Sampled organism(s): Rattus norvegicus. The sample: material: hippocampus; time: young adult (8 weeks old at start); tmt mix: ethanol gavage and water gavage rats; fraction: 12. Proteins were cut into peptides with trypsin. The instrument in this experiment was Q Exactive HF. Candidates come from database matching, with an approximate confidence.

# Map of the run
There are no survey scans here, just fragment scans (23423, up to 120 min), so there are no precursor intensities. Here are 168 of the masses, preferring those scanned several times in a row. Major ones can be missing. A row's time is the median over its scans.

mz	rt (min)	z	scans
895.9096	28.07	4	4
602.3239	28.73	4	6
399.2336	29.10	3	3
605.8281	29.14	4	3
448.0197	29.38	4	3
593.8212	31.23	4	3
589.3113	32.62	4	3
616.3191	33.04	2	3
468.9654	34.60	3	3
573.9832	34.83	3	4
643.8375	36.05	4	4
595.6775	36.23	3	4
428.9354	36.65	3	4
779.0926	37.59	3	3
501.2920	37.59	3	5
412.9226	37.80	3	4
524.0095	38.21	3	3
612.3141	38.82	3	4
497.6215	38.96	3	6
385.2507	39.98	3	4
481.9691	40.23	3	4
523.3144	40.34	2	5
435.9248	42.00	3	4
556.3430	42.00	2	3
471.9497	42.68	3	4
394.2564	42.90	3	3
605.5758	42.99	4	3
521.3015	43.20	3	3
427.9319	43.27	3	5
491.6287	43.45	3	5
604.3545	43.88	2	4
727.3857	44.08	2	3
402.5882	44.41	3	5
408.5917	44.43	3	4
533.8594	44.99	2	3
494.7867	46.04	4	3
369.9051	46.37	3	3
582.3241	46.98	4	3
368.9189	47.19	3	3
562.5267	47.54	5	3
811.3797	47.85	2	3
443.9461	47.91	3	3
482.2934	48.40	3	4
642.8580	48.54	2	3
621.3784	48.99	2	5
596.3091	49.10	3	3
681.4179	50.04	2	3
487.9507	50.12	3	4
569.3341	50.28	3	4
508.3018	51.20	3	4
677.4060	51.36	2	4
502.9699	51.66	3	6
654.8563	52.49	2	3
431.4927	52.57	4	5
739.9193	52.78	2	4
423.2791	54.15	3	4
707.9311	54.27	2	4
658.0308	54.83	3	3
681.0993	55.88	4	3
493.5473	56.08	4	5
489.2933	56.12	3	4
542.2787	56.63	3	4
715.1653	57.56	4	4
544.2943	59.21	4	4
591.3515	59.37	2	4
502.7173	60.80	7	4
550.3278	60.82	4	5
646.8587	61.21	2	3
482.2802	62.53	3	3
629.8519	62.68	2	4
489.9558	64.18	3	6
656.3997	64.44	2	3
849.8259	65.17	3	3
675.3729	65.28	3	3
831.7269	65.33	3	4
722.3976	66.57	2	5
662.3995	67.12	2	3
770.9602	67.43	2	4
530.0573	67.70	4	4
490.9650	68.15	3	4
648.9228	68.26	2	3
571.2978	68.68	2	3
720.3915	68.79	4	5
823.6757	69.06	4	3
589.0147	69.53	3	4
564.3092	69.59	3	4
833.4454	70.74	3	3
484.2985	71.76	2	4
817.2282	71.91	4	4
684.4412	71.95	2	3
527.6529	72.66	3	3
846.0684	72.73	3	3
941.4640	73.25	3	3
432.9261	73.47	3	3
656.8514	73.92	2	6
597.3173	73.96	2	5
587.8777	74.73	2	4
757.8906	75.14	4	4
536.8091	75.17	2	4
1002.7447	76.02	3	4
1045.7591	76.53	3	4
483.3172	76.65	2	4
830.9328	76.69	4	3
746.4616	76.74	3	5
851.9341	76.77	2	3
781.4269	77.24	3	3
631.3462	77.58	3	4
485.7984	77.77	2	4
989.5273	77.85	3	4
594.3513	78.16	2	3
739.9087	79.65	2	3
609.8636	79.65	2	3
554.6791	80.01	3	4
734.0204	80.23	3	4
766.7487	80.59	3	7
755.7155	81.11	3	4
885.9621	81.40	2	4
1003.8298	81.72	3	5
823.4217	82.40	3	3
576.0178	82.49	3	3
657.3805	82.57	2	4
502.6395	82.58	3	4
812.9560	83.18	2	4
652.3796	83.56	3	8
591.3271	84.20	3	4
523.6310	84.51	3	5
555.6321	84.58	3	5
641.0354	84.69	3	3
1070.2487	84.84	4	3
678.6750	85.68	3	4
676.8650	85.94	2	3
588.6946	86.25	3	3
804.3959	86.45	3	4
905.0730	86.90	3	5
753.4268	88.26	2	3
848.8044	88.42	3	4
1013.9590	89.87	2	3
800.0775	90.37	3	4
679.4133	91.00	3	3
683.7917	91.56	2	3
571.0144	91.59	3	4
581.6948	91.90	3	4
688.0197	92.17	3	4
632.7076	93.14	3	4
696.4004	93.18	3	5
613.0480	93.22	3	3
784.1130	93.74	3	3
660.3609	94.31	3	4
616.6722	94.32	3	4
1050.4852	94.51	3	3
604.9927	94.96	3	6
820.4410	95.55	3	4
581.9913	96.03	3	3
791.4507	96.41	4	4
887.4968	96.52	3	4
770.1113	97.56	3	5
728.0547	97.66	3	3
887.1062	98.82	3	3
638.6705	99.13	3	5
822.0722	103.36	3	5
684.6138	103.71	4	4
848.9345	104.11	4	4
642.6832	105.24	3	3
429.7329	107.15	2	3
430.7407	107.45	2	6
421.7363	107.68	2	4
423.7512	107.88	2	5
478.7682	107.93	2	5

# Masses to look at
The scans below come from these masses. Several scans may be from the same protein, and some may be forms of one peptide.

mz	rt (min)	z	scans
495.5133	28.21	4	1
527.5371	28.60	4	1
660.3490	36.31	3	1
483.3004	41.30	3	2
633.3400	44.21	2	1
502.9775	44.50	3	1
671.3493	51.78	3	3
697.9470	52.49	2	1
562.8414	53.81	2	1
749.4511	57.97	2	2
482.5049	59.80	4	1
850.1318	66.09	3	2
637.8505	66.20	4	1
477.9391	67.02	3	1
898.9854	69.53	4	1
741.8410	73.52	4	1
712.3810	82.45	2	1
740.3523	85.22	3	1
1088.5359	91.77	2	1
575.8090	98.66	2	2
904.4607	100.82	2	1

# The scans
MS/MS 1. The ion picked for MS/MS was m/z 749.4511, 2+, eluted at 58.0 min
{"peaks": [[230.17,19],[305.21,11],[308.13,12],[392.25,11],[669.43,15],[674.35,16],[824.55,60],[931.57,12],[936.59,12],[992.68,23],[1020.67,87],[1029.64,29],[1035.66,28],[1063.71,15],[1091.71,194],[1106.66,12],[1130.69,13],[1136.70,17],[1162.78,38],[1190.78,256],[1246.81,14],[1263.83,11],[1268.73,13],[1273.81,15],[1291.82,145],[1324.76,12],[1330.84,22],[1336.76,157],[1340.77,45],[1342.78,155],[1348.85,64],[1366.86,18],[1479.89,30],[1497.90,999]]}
Putative peptide: (tmtpro)-SK(tmtpro)PVAVTGM (confidence 99%)
From: Cytoplasmic dynein 1 intermediate chain 1 (Dync1i1, Q63100)
Fragment assignments:
tag ion 305.21
y3 308.13
b1 392.25
y7 674.35
b2 824.55
a4 992.68
b4 1020.67
a5 1063.71
b5 1091.71
y8 1106.66
a6 1162.78
b6 1190.78
a7 1263.83
b7-H2O 1273.81
b7 1291.82
b8-H2O 1330.84
b8 1348.85
p 1497.90

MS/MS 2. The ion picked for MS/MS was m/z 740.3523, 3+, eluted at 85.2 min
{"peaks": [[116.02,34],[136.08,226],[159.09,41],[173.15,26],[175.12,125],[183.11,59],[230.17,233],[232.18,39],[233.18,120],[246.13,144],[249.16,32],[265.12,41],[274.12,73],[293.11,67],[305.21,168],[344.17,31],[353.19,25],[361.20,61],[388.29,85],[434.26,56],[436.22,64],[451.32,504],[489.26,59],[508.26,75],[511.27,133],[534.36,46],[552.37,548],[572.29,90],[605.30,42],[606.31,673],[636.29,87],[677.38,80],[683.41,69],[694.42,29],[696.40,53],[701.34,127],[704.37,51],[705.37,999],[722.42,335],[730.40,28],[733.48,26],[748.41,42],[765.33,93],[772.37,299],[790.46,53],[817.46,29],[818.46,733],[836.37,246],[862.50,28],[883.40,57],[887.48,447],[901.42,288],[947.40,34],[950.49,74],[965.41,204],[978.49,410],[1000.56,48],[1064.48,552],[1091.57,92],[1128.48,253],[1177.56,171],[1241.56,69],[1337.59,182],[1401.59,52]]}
Putative peptide: (tmtpro)-EGDVIC(cam)IYEAEM(ox)QWR (confidence 99%)
From: NADH dehydrogenase [ubiquinone] 1 beta subcomplex subunit 10 (Ndufb10, A6HCX0)
Fragment assignments:
imm. Y 136.08
imm. W 159.09
y1 175.12
internal IC(cam)-CO 246.13
internal YE-CO 265.12
internal IC(cam) 274.12
internal YE 293.11
tag ion 305.21
y2-NH3 344.17
y2 361.20
b1 434.26
y3 489.26
y4-CH4SO 572.29
b3 606.31
y4 636.29
a4 677.38
y5-CH4SO 701.34
b4 705.37
y5 765.33
y6-CH4SO 772.37
a5 790.46
b5 818.46
y6 836.37
y7-CH4SO 901.42
y7-H2O 947.40
a6 950.49
y7 965.41
b6 978.49
y8-CH4SO 1064.48
b7 1091.57
y8 1128.48
y9-CH4SO 1177.56
y9 1241.56
y10-CH4SO 1337.59
y10 1401.59

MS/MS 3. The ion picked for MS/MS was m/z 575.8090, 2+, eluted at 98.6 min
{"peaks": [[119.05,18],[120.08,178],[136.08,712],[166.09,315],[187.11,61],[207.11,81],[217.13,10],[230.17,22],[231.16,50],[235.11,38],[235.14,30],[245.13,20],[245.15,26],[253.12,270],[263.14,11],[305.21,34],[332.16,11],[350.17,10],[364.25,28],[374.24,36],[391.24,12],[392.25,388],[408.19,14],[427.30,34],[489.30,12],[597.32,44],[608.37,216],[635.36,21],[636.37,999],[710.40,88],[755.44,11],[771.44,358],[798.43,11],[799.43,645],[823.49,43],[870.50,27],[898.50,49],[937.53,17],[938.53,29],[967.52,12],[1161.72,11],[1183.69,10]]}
Putative peptide: (tmtpro)-SPFYVSF (confidence 99%)
From: Mitochondrial glutamate carrier 1 (Slc25a22, A0A0G2K5L2)
Fragment assignments:
imm. F 120.08
imm. Y 136.08
y1 166.09
internal VS 187.11
internal PF-CO 217.13
y2-H2O 235.11
internal YV-CO 235.14
internal PF 245.13
y2 253.12
internal YV 263.14
tag ion 305.21
internal YVS-H2O 332.16
internal YVS 350.17
a1 364.25
b1 392.25
internal PFY 408.19
b2 489.30
a3 608.37
b3 636.37
a4 771.44
b4 799.43
a5 870.50
b5 898.50
b6-H2O 967.52

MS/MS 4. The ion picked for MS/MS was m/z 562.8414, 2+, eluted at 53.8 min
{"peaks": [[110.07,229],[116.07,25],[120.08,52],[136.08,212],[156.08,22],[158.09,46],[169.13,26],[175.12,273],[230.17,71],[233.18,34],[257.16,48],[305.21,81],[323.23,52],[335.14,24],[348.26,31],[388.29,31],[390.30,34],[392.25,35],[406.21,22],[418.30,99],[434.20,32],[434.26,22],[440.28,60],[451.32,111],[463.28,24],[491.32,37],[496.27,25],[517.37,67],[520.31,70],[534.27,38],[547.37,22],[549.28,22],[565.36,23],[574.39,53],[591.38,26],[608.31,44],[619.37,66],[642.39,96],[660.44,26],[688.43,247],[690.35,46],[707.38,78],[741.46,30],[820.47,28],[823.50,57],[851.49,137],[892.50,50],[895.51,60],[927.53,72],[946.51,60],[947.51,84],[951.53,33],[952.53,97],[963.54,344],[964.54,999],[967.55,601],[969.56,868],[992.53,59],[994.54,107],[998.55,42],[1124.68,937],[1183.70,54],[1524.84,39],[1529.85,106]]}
Putative peptide: (tmtpro)-LVGNYVR (confidence 99%)
From: Son of sevenless homolog 1 (Drosophila) (Sos1, A6H9Q3)
Fragment assignments:
imm. Y 136.08
y1-NH3 158.09
y1 175.12
y2-NH3 257.16
tag ion 305.21
a1 390.30
b1 418.30
b2 517.37
y4-NH3 534.27
b3 574.39
y5 608.31
a4 660.44
b4 688.43
y6-NH3 690.35
y6 707.38
a5 823.50
b5 851.49
p 1124.68

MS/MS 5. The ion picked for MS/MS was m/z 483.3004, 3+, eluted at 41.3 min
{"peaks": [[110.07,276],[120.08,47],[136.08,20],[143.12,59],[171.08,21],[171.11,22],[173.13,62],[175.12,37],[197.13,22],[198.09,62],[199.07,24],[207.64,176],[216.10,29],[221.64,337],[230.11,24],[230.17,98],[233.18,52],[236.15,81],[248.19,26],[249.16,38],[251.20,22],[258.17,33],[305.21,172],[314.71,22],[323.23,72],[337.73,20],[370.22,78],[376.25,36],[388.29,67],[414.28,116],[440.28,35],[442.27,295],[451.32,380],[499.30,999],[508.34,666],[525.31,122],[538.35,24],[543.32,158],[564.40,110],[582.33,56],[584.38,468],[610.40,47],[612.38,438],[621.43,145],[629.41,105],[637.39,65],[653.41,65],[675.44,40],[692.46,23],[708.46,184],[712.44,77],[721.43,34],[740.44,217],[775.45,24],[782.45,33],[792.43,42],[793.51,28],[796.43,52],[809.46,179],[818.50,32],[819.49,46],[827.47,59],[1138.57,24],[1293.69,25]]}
Putative peptide: (tmtpro)-HGLQSLGK(tmtpro) (confidence 99%)
From: Protein PRRC2A (Prrc2a, Q6MG48)
Fragment assignments:
imm. H 110.07
internal GL-CO 143.12
internal GL 171.11
internal QS-H2O 198.09
internal QS 216.10
b1++ 221.64
tag ion 305.21
a1 414.28
b1 442.27
y1 451.32
b2 499.30
y2 508.34
a3 584.38
b3 612.38
y3 621.43
y4 708.46
a4 712.44
b4 740.44
b5-H2O 809.46
y5-H2O 818.50
y5-NH3 819.49
b5 827.47

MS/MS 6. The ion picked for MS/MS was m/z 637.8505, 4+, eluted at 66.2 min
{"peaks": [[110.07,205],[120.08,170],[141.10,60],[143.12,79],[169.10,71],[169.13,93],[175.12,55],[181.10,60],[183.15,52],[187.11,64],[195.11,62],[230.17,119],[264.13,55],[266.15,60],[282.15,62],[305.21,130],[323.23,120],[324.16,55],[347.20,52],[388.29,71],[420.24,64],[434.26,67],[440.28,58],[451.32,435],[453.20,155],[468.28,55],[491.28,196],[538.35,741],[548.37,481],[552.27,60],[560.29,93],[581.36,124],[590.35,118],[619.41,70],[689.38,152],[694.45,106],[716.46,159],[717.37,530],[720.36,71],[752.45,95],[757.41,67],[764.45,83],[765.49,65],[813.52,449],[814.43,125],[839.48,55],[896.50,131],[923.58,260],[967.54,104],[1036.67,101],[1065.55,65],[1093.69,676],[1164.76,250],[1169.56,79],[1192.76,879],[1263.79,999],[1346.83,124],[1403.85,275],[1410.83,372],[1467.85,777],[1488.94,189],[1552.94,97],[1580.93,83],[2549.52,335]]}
Putative peptide: (tmtpro)-EGPEPPEEVPAPTTPPAPK(tmtpro) (confidence 99%)
From: Protein PRRC2A (Prrc2a, Q6MG48)
Fragment assignments:
internal PAP 266.15
tag ion 305.21
internal PEP 324.16
b1 434.26
y1 451.32
internal EPPE 453.20
b2 491.28
y2 548.37
internal PPEEV 552.27
y3 619.41
a4 689.38
y4 716.46
b4 717.37
y5 813.52
b5 814.43
b8 1169.56

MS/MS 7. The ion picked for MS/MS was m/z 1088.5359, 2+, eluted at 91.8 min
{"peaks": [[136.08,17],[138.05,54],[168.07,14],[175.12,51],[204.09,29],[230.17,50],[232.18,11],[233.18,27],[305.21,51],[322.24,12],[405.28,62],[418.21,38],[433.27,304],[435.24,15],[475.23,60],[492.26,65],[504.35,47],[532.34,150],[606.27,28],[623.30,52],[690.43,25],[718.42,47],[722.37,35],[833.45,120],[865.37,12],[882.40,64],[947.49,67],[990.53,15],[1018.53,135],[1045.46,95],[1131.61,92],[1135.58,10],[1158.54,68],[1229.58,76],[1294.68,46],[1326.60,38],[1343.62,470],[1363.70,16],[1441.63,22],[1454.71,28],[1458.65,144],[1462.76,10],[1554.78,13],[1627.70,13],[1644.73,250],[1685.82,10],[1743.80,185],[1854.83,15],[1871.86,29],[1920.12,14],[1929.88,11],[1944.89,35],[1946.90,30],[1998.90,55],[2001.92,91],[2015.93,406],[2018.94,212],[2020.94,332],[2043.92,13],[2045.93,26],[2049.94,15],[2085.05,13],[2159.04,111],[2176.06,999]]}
Putative peptide: (tmtpro)-QVWDNALYC(cam)VMGPYR (confidence 99%)
From: Synaptic vesicle glycoprotein 2B (Sv2b, Q63564)
Fragment assignments:
imm. Y 136.08
y1 175.12
tag ion 305.21
a1 405.28
y3-NH3 418.21
b1 433.27
y3 435.24
y4-NH3 475.23
y4 492.26
a2 504.35
b2 532.34
y5-NH3 606.27
y5 623.30
a3 690.43
b3 718.42
y6 722.37
b4 833.45
y7-NH3 865.37
y7 882.40
b5 947.49
a6 990.53
b6 1018.53
y8 1045.46
b7 1131.61
y9 1158.54
y10 1229.58
b8 1294.68
y11-NH3 1326.60
y11 1343.62
y12-NH3 1441.63
b9 1454.71
y12 1458.65
y13-NH3 1627.70
y13 1644.73
y14 1743.80
p 2176.06

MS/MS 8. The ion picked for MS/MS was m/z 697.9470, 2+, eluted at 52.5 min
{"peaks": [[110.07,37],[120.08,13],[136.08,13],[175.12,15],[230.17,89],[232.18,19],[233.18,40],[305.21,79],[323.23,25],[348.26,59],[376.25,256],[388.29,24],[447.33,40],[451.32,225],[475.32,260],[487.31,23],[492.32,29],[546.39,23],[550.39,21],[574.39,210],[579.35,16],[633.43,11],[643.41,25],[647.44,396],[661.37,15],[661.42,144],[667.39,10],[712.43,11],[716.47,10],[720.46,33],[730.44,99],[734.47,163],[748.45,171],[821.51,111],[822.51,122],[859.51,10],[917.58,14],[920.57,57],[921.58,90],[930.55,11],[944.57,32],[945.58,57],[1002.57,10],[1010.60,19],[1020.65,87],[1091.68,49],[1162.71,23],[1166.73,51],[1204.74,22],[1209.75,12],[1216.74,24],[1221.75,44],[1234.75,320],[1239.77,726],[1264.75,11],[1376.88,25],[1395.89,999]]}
Putative peptide: (tmtpro)-AVVSSPVK(tmtpro) (confidence 99%)
From: SEC24 homolog C, COPII coat complex component (Sec24c, A0A0G2K626)
Fragment assignments:
tag ion 305.21
a1 348.26
b1 376.25
a2 447.33
y1 451.32
b2 475.32
a3 546.39
y2 550.39
b3 574.39
a4 633.43
b4-H2O 643.41
y3 647.44
b4 661.42
y4-H2O 716.47
a5 720.46
b5-H2O 730.44
y4 734.47
b5 748.45
y5 821.51
y6 920.57
b7 944.57

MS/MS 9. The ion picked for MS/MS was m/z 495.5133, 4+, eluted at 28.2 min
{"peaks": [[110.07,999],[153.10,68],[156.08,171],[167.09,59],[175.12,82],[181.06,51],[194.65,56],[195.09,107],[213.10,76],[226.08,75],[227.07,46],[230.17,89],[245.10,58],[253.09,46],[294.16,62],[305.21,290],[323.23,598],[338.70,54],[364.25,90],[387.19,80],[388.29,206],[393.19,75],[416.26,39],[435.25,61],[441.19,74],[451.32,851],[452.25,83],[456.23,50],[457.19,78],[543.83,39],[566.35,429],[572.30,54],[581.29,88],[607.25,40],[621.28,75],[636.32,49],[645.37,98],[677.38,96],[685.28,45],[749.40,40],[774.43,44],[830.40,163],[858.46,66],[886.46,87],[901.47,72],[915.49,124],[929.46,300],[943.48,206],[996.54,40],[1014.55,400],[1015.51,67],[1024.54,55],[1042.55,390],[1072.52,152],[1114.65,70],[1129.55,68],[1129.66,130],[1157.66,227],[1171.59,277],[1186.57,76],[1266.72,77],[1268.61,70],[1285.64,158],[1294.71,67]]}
Putative peptide: (tmtpro)-VGHDSELENQDK(tmtpro) (confidence 99%)
From: Cytoplasmic dynein 1 intermediate chain 1 (Dync1i1, Q63100)
Fragment assignments:
imm. H 110.07
internal GH-CO 167.09
internal GH 195.09
internal HD 253.09
tag ion 305.21
y3-H2O++ 338.70
y1 451.32
b6-H2O++ 456.23
y2 566.35
y3-NH3 677.38
a6 901.47
b6 929.46
a7 1014.55
b7-H2O 1024.54
b7 1042.55
b8 1171.59
b9-NH3 1268.61
b9 1285.64

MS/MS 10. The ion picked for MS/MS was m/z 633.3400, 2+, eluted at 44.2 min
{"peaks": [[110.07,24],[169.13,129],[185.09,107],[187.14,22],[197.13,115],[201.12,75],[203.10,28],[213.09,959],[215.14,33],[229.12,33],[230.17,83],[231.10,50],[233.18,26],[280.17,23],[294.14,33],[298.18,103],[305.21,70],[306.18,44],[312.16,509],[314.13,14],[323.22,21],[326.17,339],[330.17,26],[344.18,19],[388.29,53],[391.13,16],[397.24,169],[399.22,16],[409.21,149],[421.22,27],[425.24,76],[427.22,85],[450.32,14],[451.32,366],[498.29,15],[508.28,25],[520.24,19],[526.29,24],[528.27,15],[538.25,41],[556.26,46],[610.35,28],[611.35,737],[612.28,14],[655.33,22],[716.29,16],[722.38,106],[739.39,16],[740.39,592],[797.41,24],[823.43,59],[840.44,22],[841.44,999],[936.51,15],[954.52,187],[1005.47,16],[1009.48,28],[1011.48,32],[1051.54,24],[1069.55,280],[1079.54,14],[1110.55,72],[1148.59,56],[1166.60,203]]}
Putative peptide: VPDITEC(cam)K(tmtpro) (confidence 99%)
From: NADH dehydrogenase [ubiquinone] 1 beta subcomplex subunit 10 (Ndufb10, A6HCX0)
Fragment assignments:
a2 169.13
internal PD-CO 185.09
internal IT-CO 187.14
b2 197.13
internal DI-CO 201.12
internal TE-CO 203.10
internal PD 213.09
internal IT 215.14
internal DI 229.12
internal TE 231.10
b3-H2O 294.14
tag ion 305.21
b3 312.16
internal PDI 326.17
internal DIT 330.17
internal ITE 344.18
internal TEC(cam) 391.13
a4 397.24
y4++ 421.22
b4 425.24
internal PDIT 427.22
y1 451.32
a5 498.29
b5-H2O 508.28
b5 526.29
internal PDITE 556.26
y2 611.35
b6 655.33
internal PDITEC(cam) 716.29
y3-H2O 722.38
y3 740.39
y4-H2O 823.43
y4 841.44
y5-H2O 936.51
y5 954.52
y6-H2O 1051.54
y6 1069.55
y7-H2O 1148.59
y7 1166.60

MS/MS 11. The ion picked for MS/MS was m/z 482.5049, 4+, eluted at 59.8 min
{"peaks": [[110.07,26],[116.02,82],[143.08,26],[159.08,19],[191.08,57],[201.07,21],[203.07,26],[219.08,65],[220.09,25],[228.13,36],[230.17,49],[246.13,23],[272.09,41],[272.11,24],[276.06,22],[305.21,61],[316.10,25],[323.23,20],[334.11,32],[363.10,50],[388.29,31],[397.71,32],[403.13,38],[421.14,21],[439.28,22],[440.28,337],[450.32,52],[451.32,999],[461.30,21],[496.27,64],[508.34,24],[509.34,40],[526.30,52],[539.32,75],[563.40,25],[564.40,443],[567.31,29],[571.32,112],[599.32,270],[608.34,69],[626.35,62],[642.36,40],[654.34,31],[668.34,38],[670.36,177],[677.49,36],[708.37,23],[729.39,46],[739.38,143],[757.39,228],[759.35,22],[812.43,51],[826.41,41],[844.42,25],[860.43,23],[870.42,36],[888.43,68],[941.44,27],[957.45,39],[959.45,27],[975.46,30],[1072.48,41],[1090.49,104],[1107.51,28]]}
Putative peptide: (tmtpro)-MYASMSDC(cam)LIK(tmtpro) (confidence 99%)
From: Mitochondrial glutamate carrier 1 (Slc25a22, A0A0G2K5L2)
Fragment assignments:
internal AS 159.08
internal SM-CO 191.08
internal SM-H2O 201.07
internal SD 203.07
internal SM 219.08
internal DC(cam) 276.06
tag ion 305.21
internal MSD-H2O 316.10
internal MSD 334.11
internal SDC(cam) 363.10
internal SMSD 421.14
y1 451.32
y2 564.40
a2 571.32
b2 599.32
a3 642.36
b3 670.36
y3 677.49
a4 729.39
b4-H2O 739.38
b4 757.39
a5 860.43
b5-H2O 870.42
b5 888.43
b6-H2O 957.45
b6 975.46
b7-H2O 1072.48
b7 1090.49

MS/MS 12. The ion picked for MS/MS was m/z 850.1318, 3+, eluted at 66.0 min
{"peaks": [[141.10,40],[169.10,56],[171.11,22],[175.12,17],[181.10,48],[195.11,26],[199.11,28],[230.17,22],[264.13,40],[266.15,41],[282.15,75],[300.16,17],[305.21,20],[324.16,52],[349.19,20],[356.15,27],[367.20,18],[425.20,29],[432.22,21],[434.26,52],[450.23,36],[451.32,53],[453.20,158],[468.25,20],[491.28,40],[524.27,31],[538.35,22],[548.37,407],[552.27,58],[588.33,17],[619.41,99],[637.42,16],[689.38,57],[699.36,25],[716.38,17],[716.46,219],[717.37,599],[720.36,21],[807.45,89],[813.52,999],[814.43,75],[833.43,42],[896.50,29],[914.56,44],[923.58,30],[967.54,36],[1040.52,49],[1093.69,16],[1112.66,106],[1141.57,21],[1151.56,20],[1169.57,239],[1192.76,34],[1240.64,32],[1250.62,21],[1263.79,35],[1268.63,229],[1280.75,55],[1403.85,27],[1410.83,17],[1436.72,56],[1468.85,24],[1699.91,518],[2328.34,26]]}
Same neutral mass as scan 6, in a different charge state and at about the same time. Shared peaks include that scan's b4, b5, b8, y1, y2, y3, y4 and y5.
Putative peptide: (tmtpro)-EGPEPPEEVPAPTTPPAPK(tmtpro) (confidence 99%)
From: Protein PRRC2A (Prrc2a, Q6MG48)
Fragment assignments:
internal PA-CO 141.10
internal PA 169.10
internal PT-CO 171.11
internal PT-H2O 181.10
internal PP 195.11
internal PT 199.11
internal PAP 266.15
internal PTT-H2O 282.15
internal PTT 300.16
tag ion 305.21
internal PEP 324.16
internal PEE 356.15
internal PAPT 367.20
b1 434.26
y1 451.32
internal EPPE 453.20
internal PAPTT 468.25
b2 491.28
y2 548.37
internal PPEEV 552.27
b3 588.33
y3 619.41
a4 689.38
b4-H2O 699.36
y4 716.46
b4 717.37
y5 813.52
b5 814.43
y6 914.56
b7 1040.52
y8 1112.66
a8 1141.57
b8-H2O 1151.56
b8 1169.57
a9 1240.64
b9-H2O 1250.62
b9 1268.63
y10 1280.75
b11 1436.72

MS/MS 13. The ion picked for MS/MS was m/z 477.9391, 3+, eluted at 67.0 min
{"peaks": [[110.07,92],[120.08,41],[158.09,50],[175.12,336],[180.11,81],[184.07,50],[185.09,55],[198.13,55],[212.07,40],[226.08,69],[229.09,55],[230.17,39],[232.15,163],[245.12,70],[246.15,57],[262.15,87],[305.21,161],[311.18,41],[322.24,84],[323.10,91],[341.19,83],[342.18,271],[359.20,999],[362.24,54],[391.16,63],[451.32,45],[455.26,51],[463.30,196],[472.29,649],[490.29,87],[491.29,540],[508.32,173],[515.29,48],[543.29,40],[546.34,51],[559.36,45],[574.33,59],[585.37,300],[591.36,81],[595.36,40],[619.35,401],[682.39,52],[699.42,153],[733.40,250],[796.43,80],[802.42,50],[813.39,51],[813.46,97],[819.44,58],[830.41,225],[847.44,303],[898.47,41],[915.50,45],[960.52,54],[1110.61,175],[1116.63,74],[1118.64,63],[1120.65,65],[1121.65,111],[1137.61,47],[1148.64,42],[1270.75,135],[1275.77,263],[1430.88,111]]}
Putative peptide: (tmtpro)-WQNNLLPSR (confidence 99%)
From: Small ribosomal subunit protein uS8 (Rps15a, P62246)
Fragment assignments:
y1-NH3 158.09
y1 175.12
y3++ 180.11
internal PS 185.09
internal NN 229.09
y2-NH3 245.12
y2 262.15
tag ion 305.21
y3-H2O 341.19
y3-NH3 342.18
y3 359.20
y4-NH3 455.26
a1 463.30
y4 472.29
b1 491.29
y5 585.37
a2 591.36
b2 619.35
y6-NH3 682.39
y6 699.42
b3 733.40
y7-NH3 796.43
y7 813.46
a4 819.44
b4-NH3 830.41
b4 847.44
b5 960.52

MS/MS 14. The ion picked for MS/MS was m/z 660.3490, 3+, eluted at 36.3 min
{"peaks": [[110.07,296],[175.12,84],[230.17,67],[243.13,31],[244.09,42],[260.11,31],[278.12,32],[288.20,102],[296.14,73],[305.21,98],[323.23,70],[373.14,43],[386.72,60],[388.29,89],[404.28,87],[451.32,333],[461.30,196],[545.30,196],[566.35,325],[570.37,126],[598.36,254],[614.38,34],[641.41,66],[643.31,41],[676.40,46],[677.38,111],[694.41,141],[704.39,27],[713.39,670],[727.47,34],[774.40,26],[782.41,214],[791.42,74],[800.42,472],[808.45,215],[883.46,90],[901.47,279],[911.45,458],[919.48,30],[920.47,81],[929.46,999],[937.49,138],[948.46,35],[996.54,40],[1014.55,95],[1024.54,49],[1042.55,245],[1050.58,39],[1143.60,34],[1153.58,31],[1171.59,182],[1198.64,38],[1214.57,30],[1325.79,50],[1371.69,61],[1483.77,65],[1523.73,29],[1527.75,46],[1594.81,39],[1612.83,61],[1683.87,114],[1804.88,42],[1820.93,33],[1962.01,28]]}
The same neutral mass as scan 9, at another charge, but 8 min later. The peaks in common include that scan's b6, b7, b8, y1 and y2.
Putative peptide: (tmtpro)-VGHDSELENQDK(tmtpro) (confidence 99%)
From: Cytoplasmic dynein 1 intermediate chain 1 (Dync1i1, Q63100)
Fragment assignments:
imm. H 110.07
internal EL 243.13
internal EN 244.09
tag ion 305.21
b1 404.28
y1 451.32
b2 461.30
y2 566.35
a3 570.37
b3 598.36
y3-H2O 676.40
y3-NH3 677.38
y3 694.41
b4 713.39
b5-H2O 782.41
y4-NH3 791.42
b5 800.42
y4 808.45
a6 901.47
b6-H2O 911.45
y5-H2O 919.48
y5-NH3 920.47
b6 929.46
y5 937.49
a7 1014.55
b7-H2O 1024.54
b7 1042.55
y6 1050.58
a8 1143.60
b8-H2O 1153.58
b8 1171.59

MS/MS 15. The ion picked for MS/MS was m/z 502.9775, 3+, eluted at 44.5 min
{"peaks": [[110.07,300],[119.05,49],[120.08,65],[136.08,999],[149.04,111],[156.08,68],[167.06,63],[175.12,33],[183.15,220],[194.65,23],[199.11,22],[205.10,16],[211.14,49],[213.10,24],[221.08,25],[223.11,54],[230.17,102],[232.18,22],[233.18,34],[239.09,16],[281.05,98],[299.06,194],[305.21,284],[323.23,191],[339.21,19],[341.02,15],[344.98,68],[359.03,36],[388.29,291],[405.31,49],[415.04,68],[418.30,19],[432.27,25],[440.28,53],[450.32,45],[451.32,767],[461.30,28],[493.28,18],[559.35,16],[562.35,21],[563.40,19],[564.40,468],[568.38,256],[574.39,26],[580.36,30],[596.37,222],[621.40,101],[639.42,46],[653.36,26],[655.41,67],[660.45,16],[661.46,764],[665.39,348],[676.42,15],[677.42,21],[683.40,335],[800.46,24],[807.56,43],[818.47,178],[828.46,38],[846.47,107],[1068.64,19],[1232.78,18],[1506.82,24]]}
Putative peptide: K(tmtpro)YSYPLK(tmtpro) (confidence 75%) / none of these (confidence 25%)
From: Son of sevenless homolog 1 (Drosophila) (Sos1, A6H9Q3), if the peptide is right
Fragment assignments:
imm. Y 136.08
internal PL-CO 183.15
internal PL 211.14
tag ion 305.21
a1 405.31
y1 451.32
y2 564.40
a2 568.38
b2 596.37
a3 655.41
y3 661.46
b3-H2O 665.39
b3 683.40
a4 818.47
b4-H2O 828.46
b4 846.47

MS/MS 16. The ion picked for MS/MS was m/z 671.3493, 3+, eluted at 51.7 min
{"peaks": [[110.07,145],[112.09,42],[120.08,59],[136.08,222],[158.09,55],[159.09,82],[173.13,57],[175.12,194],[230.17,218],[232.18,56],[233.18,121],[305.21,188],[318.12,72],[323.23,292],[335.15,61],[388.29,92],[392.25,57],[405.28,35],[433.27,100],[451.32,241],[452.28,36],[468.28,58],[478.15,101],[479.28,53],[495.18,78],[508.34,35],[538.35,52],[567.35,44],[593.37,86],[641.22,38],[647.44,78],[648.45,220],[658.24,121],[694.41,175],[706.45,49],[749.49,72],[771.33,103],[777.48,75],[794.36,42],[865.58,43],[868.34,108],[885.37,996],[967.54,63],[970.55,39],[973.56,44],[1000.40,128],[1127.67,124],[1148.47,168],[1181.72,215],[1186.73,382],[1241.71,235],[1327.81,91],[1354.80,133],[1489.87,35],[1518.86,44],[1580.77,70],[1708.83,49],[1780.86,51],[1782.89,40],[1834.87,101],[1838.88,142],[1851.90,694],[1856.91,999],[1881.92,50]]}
Putative peptide: (tmtpro)-QK(tmtpro)FDNLYC(cam)C(cam)R (confidence 99%)
From: Adenosylhomocysteinase-like 2 (Ahcyl2, A0A8I6ABA9)
Fragment assignments:
imm. R-NH3 112.09
imm. F 120.08
imm. Y 136.08
y1-NH3 158.09
y1 175.12
tag ion 305.21
y2-NH3 318.12
y2 335.15
a1 405.28
b1 433.27
y3-NH3 478.15
y3 495.18
y4-NH3 641.22
y4 658.24
y5 771.33
b2 865.58
y6-NH3 868.34
y6 885.37
y7 1000.40
b4 1127.67
b5 1241.71
b6 1354.80

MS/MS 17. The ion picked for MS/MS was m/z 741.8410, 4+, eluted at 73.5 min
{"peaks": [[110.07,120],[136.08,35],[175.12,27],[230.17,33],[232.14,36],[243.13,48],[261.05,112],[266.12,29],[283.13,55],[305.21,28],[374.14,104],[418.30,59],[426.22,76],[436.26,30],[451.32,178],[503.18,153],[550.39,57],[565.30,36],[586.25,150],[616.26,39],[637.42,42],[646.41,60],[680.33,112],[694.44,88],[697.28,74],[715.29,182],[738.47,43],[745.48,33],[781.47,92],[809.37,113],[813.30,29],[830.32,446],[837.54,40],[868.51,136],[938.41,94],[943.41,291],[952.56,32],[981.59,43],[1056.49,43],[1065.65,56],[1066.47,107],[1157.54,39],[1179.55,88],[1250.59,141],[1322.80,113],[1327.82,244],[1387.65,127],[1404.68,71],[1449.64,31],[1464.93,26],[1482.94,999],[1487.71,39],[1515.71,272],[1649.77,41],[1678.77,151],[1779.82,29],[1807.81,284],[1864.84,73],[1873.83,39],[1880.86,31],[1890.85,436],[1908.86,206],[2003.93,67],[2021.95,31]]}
Putative peptide: (tmtpro)-MEDEEQLAHQYETIIDEC(cam)GHGR (confidence 99%)
From: Synaptic vesicle glycoprotein 2B (Sv2b, Q63564)
Fragment assignments:
imm. H 110.07
imm. Y 136.08
y1 175.12
y2 232.14
internal HQ 266.12
tag ion 305.21
y4 426.22
b1 436.26
b2 565.30
y5 586.25
b3 680.33
y6-H2O 697.28
y6 715.29
b4 809.37
y7-NH3 813.30
y7 830.32
b5 938.41
y8 943.41
y9 1056.49
b6 1066.47
y10 1157.54
b7 1179.55
b8 1250.59
b9 1387.65
y12 1449.64
a10 1487.71
b10 1515.71
b11 1678.77
a12 1779.82
b12 1807.81
y16-H2O 1880.86
b13-H2O 1890.85
b13 1908.86
b14-H2O 2003.93
b14 2021.95

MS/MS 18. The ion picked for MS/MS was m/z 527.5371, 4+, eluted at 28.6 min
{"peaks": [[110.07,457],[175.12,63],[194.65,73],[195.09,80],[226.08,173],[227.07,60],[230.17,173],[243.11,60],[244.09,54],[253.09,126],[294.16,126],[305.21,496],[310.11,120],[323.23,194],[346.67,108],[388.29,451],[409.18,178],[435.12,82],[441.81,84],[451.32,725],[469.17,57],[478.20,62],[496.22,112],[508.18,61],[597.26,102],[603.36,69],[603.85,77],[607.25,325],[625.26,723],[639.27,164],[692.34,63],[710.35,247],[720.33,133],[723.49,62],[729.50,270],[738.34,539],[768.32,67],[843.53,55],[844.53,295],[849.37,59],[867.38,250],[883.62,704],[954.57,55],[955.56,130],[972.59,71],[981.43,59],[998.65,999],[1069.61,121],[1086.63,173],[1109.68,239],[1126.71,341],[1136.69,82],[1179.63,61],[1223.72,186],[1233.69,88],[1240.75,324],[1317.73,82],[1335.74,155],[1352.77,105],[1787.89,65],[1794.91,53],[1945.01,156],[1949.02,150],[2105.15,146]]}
Putative peptide: VGHDSELENQDK(tmtpro)K(tmtpro) (confidence 99%)
From: Cytoplasmic dynein 1 intermediate chain 1 (Dync1i1, Q63100)
Fragment assignments:
imm. H 110.07
internal GH 195.09
internal EN-H2O 226.08
internal NQ 243.11
internal EN 244.09
internal HD 253.09
b3 294.16
tag ion 305.21
internal GHD 310.11
b4 409.18
y1 451.32
internal HDSE 469.17
b5-H2O 478.20
b5 496.22
a6 597.26
b6-H2O 607.25
b6 625.26
a7 710.35
b7-H2O 720.33
b7 738.34
b8-H2O 849.37
b8 867.38
y2 883.62
b9 981.43
y3 998.65
y4-NH3 1109.68
y4 1126.71
y5-NH3 1223.72
y5 1240.75
y6-NH3 1352.77

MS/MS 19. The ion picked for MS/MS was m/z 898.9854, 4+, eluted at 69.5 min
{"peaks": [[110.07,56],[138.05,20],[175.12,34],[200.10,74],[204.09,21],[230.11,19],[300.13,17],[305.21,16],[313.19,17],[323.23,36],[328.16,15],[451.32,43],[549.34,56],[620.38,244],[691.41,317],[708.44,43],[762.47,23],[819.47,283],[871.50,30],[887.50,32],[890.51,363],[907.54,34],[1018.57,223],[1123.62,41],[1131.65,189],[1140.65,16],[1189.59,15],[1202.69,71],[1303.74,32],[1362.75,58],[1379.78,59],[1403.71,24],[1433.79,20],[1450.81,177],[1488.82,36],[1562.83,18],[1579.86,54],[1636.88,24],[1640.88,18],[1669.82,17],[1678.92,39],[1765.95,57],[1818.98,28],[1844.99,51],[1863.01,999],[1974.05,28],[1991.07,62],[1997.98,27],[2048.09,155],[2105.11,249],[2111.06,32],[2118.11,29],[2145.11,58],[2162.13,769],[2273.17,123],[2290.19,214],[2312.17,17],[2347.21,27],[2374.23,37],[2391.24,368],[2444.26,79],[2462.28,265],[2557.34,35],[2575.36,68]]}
Putative peptide: (tmtpro)-MLAAQAQLATQGGGQPSVEAPAAPRPTATQLTR (confidence 99%)
From: Mitochondrial glutamate carrier 1 (Slc25a22, A0A0G2K5L2)
Fragment assignments:
y1 175.12
internal AQ 200.10
internal TQ 230.11
internal QGGG 300.13
tag ion 305.21
internal AQL 313.19
internal QAQ 328.16
b2 549.34
b3 620.38
b4 691.41
b5 819.47
y8 887.50
b6 890.51
b7 1018.57
y10-NH3 1123.62
b8 1131.65
y10 1140.65
b9 1202.69
b10 1303.74
y13-NH3 1362.75
y13 1379.78
y14-NH3 1433.79
y14 1450.81
b12 1488.82
y15-NH3 1562.83
y15 1579.86
y16 1678.92
y17 1765.95
y18-H2O 1844.99
y18 1863.01
y19-NH3 1974.05
y19 1991.07
y20 2048.09
y21 2105.11
y22-NH3 2145.11
y22 2162.13
y23-NH3 2273.17
y23 2290.19
y24-NH3 2374.23
y24 2391.24
y25-H2O 2444.26
y25 2462.28
y26-H2O 2557.34
y26 2575.36

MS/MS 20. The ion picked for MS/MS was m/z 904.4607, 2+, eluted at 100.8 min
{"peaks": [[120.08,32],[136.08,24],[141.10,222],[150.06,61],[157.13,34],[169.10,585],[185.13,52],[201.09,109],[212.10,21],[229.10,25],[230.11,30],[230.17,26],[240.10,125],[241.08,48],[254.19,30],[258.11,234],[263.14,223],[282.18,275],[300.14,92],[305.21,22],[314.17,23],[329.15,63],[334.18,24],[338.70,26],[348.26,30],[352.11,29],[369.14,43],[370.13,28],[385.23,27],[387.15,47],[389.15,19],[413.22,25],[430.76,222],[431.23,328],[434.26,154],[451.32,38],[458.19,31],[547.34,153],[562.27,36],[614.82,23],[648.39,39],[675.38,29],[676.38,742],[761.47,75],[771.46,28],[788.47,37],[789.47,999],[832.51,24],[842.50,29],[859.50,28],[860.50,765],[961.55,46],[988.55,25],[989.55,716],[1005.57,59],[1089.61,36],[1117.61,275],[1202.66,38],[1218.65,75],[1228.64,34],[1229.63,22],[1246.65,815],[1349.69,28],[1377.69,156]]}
Putative peptide: (tmtpro)-EIEIAEQEMPALM (confidence 99%)
From: Adenosylhomocysteinase-like 2 (Ahcyl2, A0A8I6ABA9)
Fragment assignments:
internal PA-CO 141.10
y1 150.06
internal IA-CO 157.13
internal PA 169.10
internal IA 185.13
internal AE 201.09
internal MP 229.10
internal EQ-CO 230.11
internal EQ-H2O 240.10
internal EQ 258.11
y2 263.14
internal PAL 282.18
internal MPA 300.14
tag ion 305.21
internal EIA 314.17
internal AEQ 329.15
y3 334.18
internal EQE-H2O 369.14
internal EQE 387.15
internal QEM 389.15
y4-H2O 413.22
y4 431.23
b1 434.26
internal AEQE 458.19
b2 547.34
y5 562.27
a3 648.39
b3 676.38
a4 761.47
b4-H2O 771.46
b4 789.47
a5 832.51
b5-H2O 842.50
b5 860.50
a6 961.55
b6 989.55
a7 1089.61
b7 1117.61
a8 1218.65
b8-H2O 1228.64
b8-NH3 1229.63
b8 1246.65
a9 1349.69
b9 1377.69

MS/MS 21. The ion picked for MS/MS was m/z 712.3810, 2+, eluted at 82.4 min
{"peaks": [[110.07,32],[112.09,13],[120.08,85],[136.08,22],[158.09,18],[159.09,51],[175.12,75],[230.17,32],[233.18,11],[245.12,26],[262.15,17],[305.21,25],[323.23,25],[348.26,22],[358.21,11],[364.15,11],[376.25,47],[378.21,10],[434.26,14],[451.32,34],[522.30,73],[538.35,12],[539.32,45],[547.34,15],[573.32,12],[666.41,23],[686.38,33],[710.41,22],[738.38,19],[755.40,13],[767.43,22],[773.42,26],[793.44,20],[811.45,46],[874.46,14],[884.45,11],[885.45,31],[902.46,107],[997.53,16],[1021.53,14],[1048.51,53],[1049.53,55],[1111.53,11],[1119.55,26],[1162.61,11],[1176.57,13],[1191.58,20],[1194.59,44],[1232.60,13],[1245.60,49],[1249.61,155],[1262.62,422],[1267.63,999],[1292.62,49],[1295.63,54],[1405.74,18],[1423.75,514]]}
Putative peptide: (tmtpro)-AYFSEFLSR (confidence 99%)
From: Synaptic vesicle glycoprotein 2B (Sv2b, Q63564)
Fragment assignments:
imm. R-NH3 112.09
imm. F 120.08
imm. Y 136.08
y1-NH3 158.09
y1 175.12
y2-NH3 245.12
y2 262.15
tag ion 305.21
a1 348.26
y3-NH3 358.21
internal FSE 364.15
b1 376.25
y4 522.30
b2 539.32
b3 686.38
y6 738.38
b4-H2O 755.40
b4 773.42
a5 874.46
b5-H2O 884.45
y7 885.45
b5 902.46
a6 1021.53
y8 1048.51
b6 1049.53
b7 1162.61
p 1423.75

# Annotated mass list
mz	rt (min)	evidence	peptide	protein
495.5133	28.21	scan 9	(tmtpro)-VGHDSELENQDK(tmtpro)	Dync1i1
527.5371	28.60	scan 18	VGHDSELENQDK(tmtpro)K(tmtpro)	Dync1i1
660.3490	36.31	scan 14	(tmtpro)-VGHDSELENQDK(tmtpro)	Dync1i1
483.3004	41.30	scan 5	(tmtpro)-HGLQSLGK(tmtpro)	Prrc2a
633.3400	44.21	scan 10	VPDITEC(cam)K(tmtpro)	Ndufb10
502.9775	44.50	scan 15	K(tmtpro)YSYPLK(tmtpro) (uncertain)	Sos1, if the peptide is right
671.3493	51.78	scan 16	(tmtpro)-QK(tmtpro)FDNLYC(cam)C(cam)R	Ahcyl2
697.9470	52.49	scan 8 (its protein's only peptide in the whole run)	(tmtpro)-AVVSSPVK(tmtpro)	Sec24c (rests on one peptide)
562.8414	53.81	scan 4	(tmtpro)-LVGNYVR	Sos1
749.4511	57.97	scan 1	(tmtpro)-SK(tmtpro)PVAVTGM	Dync1i1
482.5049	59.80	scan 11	(tmtpro)-MYASMSDC(cam)LIK(tmtpro)	Slc25a22
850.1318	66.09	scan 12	(tmtpro)-EGPEPPEEVPAPTTPPAPK(tmtpro)	Prrc2a
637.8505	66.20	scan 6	(tmtpro)-EGPEPPEEVPAPTTPPAPK(tmtpro)	Prrc2a
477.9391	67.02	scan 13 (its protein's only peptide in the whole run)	(tmtpro)-WQNNLLPSR	Rps15a (rests on one peptide)
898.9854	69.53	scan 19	(tmtpro)-MLAAQAQLATQGGGQPSVEAPAAPRPTATQLTR	Slc25a22
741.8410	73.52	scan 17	(tmtpro)-MEDEEQLAHQYETIIDEC(cam)GHGR	Sv2b
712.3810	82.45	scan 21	(tmtpro)-AYFSEFLSR	Sv2b
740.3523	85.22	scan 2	(tmtpro)-EGDVIC(cam)IYEAEM(ox)QWR	Ndufb10
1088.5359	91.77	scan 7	(tmtpro)-QVWDNALYC(cam)VMGPYR	Sv2b
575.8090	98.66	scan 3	(tmtpro)-SPFYVSF	Slc25a22
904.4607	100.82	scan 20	(tmtpro)-EIEIAEQEMPALM	Ahcyl2

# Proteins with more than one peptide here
- Scans 1, 9, 14 and 18: 3 peptides of Cytoplasmic dynein 1 intermediate chain 1 (Dync1i1, Q63100). These scans cover residues 191-203 and 435-443 of its 643 residues.
- Scans 2 and 10: 2 peptides of NADH dehydrogenase [ubiquinone] 1 beta subcomplex subunit 10 (Ndufb10, A6HCX0). These scans cover residues 71-93 of its 176 residues.
- Scans 3, 11 and 19: 3 peptides of Mitochondrial glutamate carrier 1 (Slc25a22, A0A0G2K5L2). These scans cover residues 45-55, 143-175 and 223-229 of its 323 residues.
- Scans 5, 6 and 12: 2 peptides of Protein PRRC2A (Prrc2a, Q6MG48). These scans cover residues 42-49 and 596-614 of its 2161 residues.
- Scans 7, 17 and 21: 3 peptides of Synaptic vesicle glycoprotein 2B (Sv2b, Q63564). These scans cover residues 85-106, 221-229 and 373-387 of its 683 residues.
- Scans 16 and 20: 2 peptides of Adenosylhomocysteinase-like 2 (Ahcyl2, A0A8I6ABA9). These scans cover residues 238-250 and 404-413 of its 649 residues.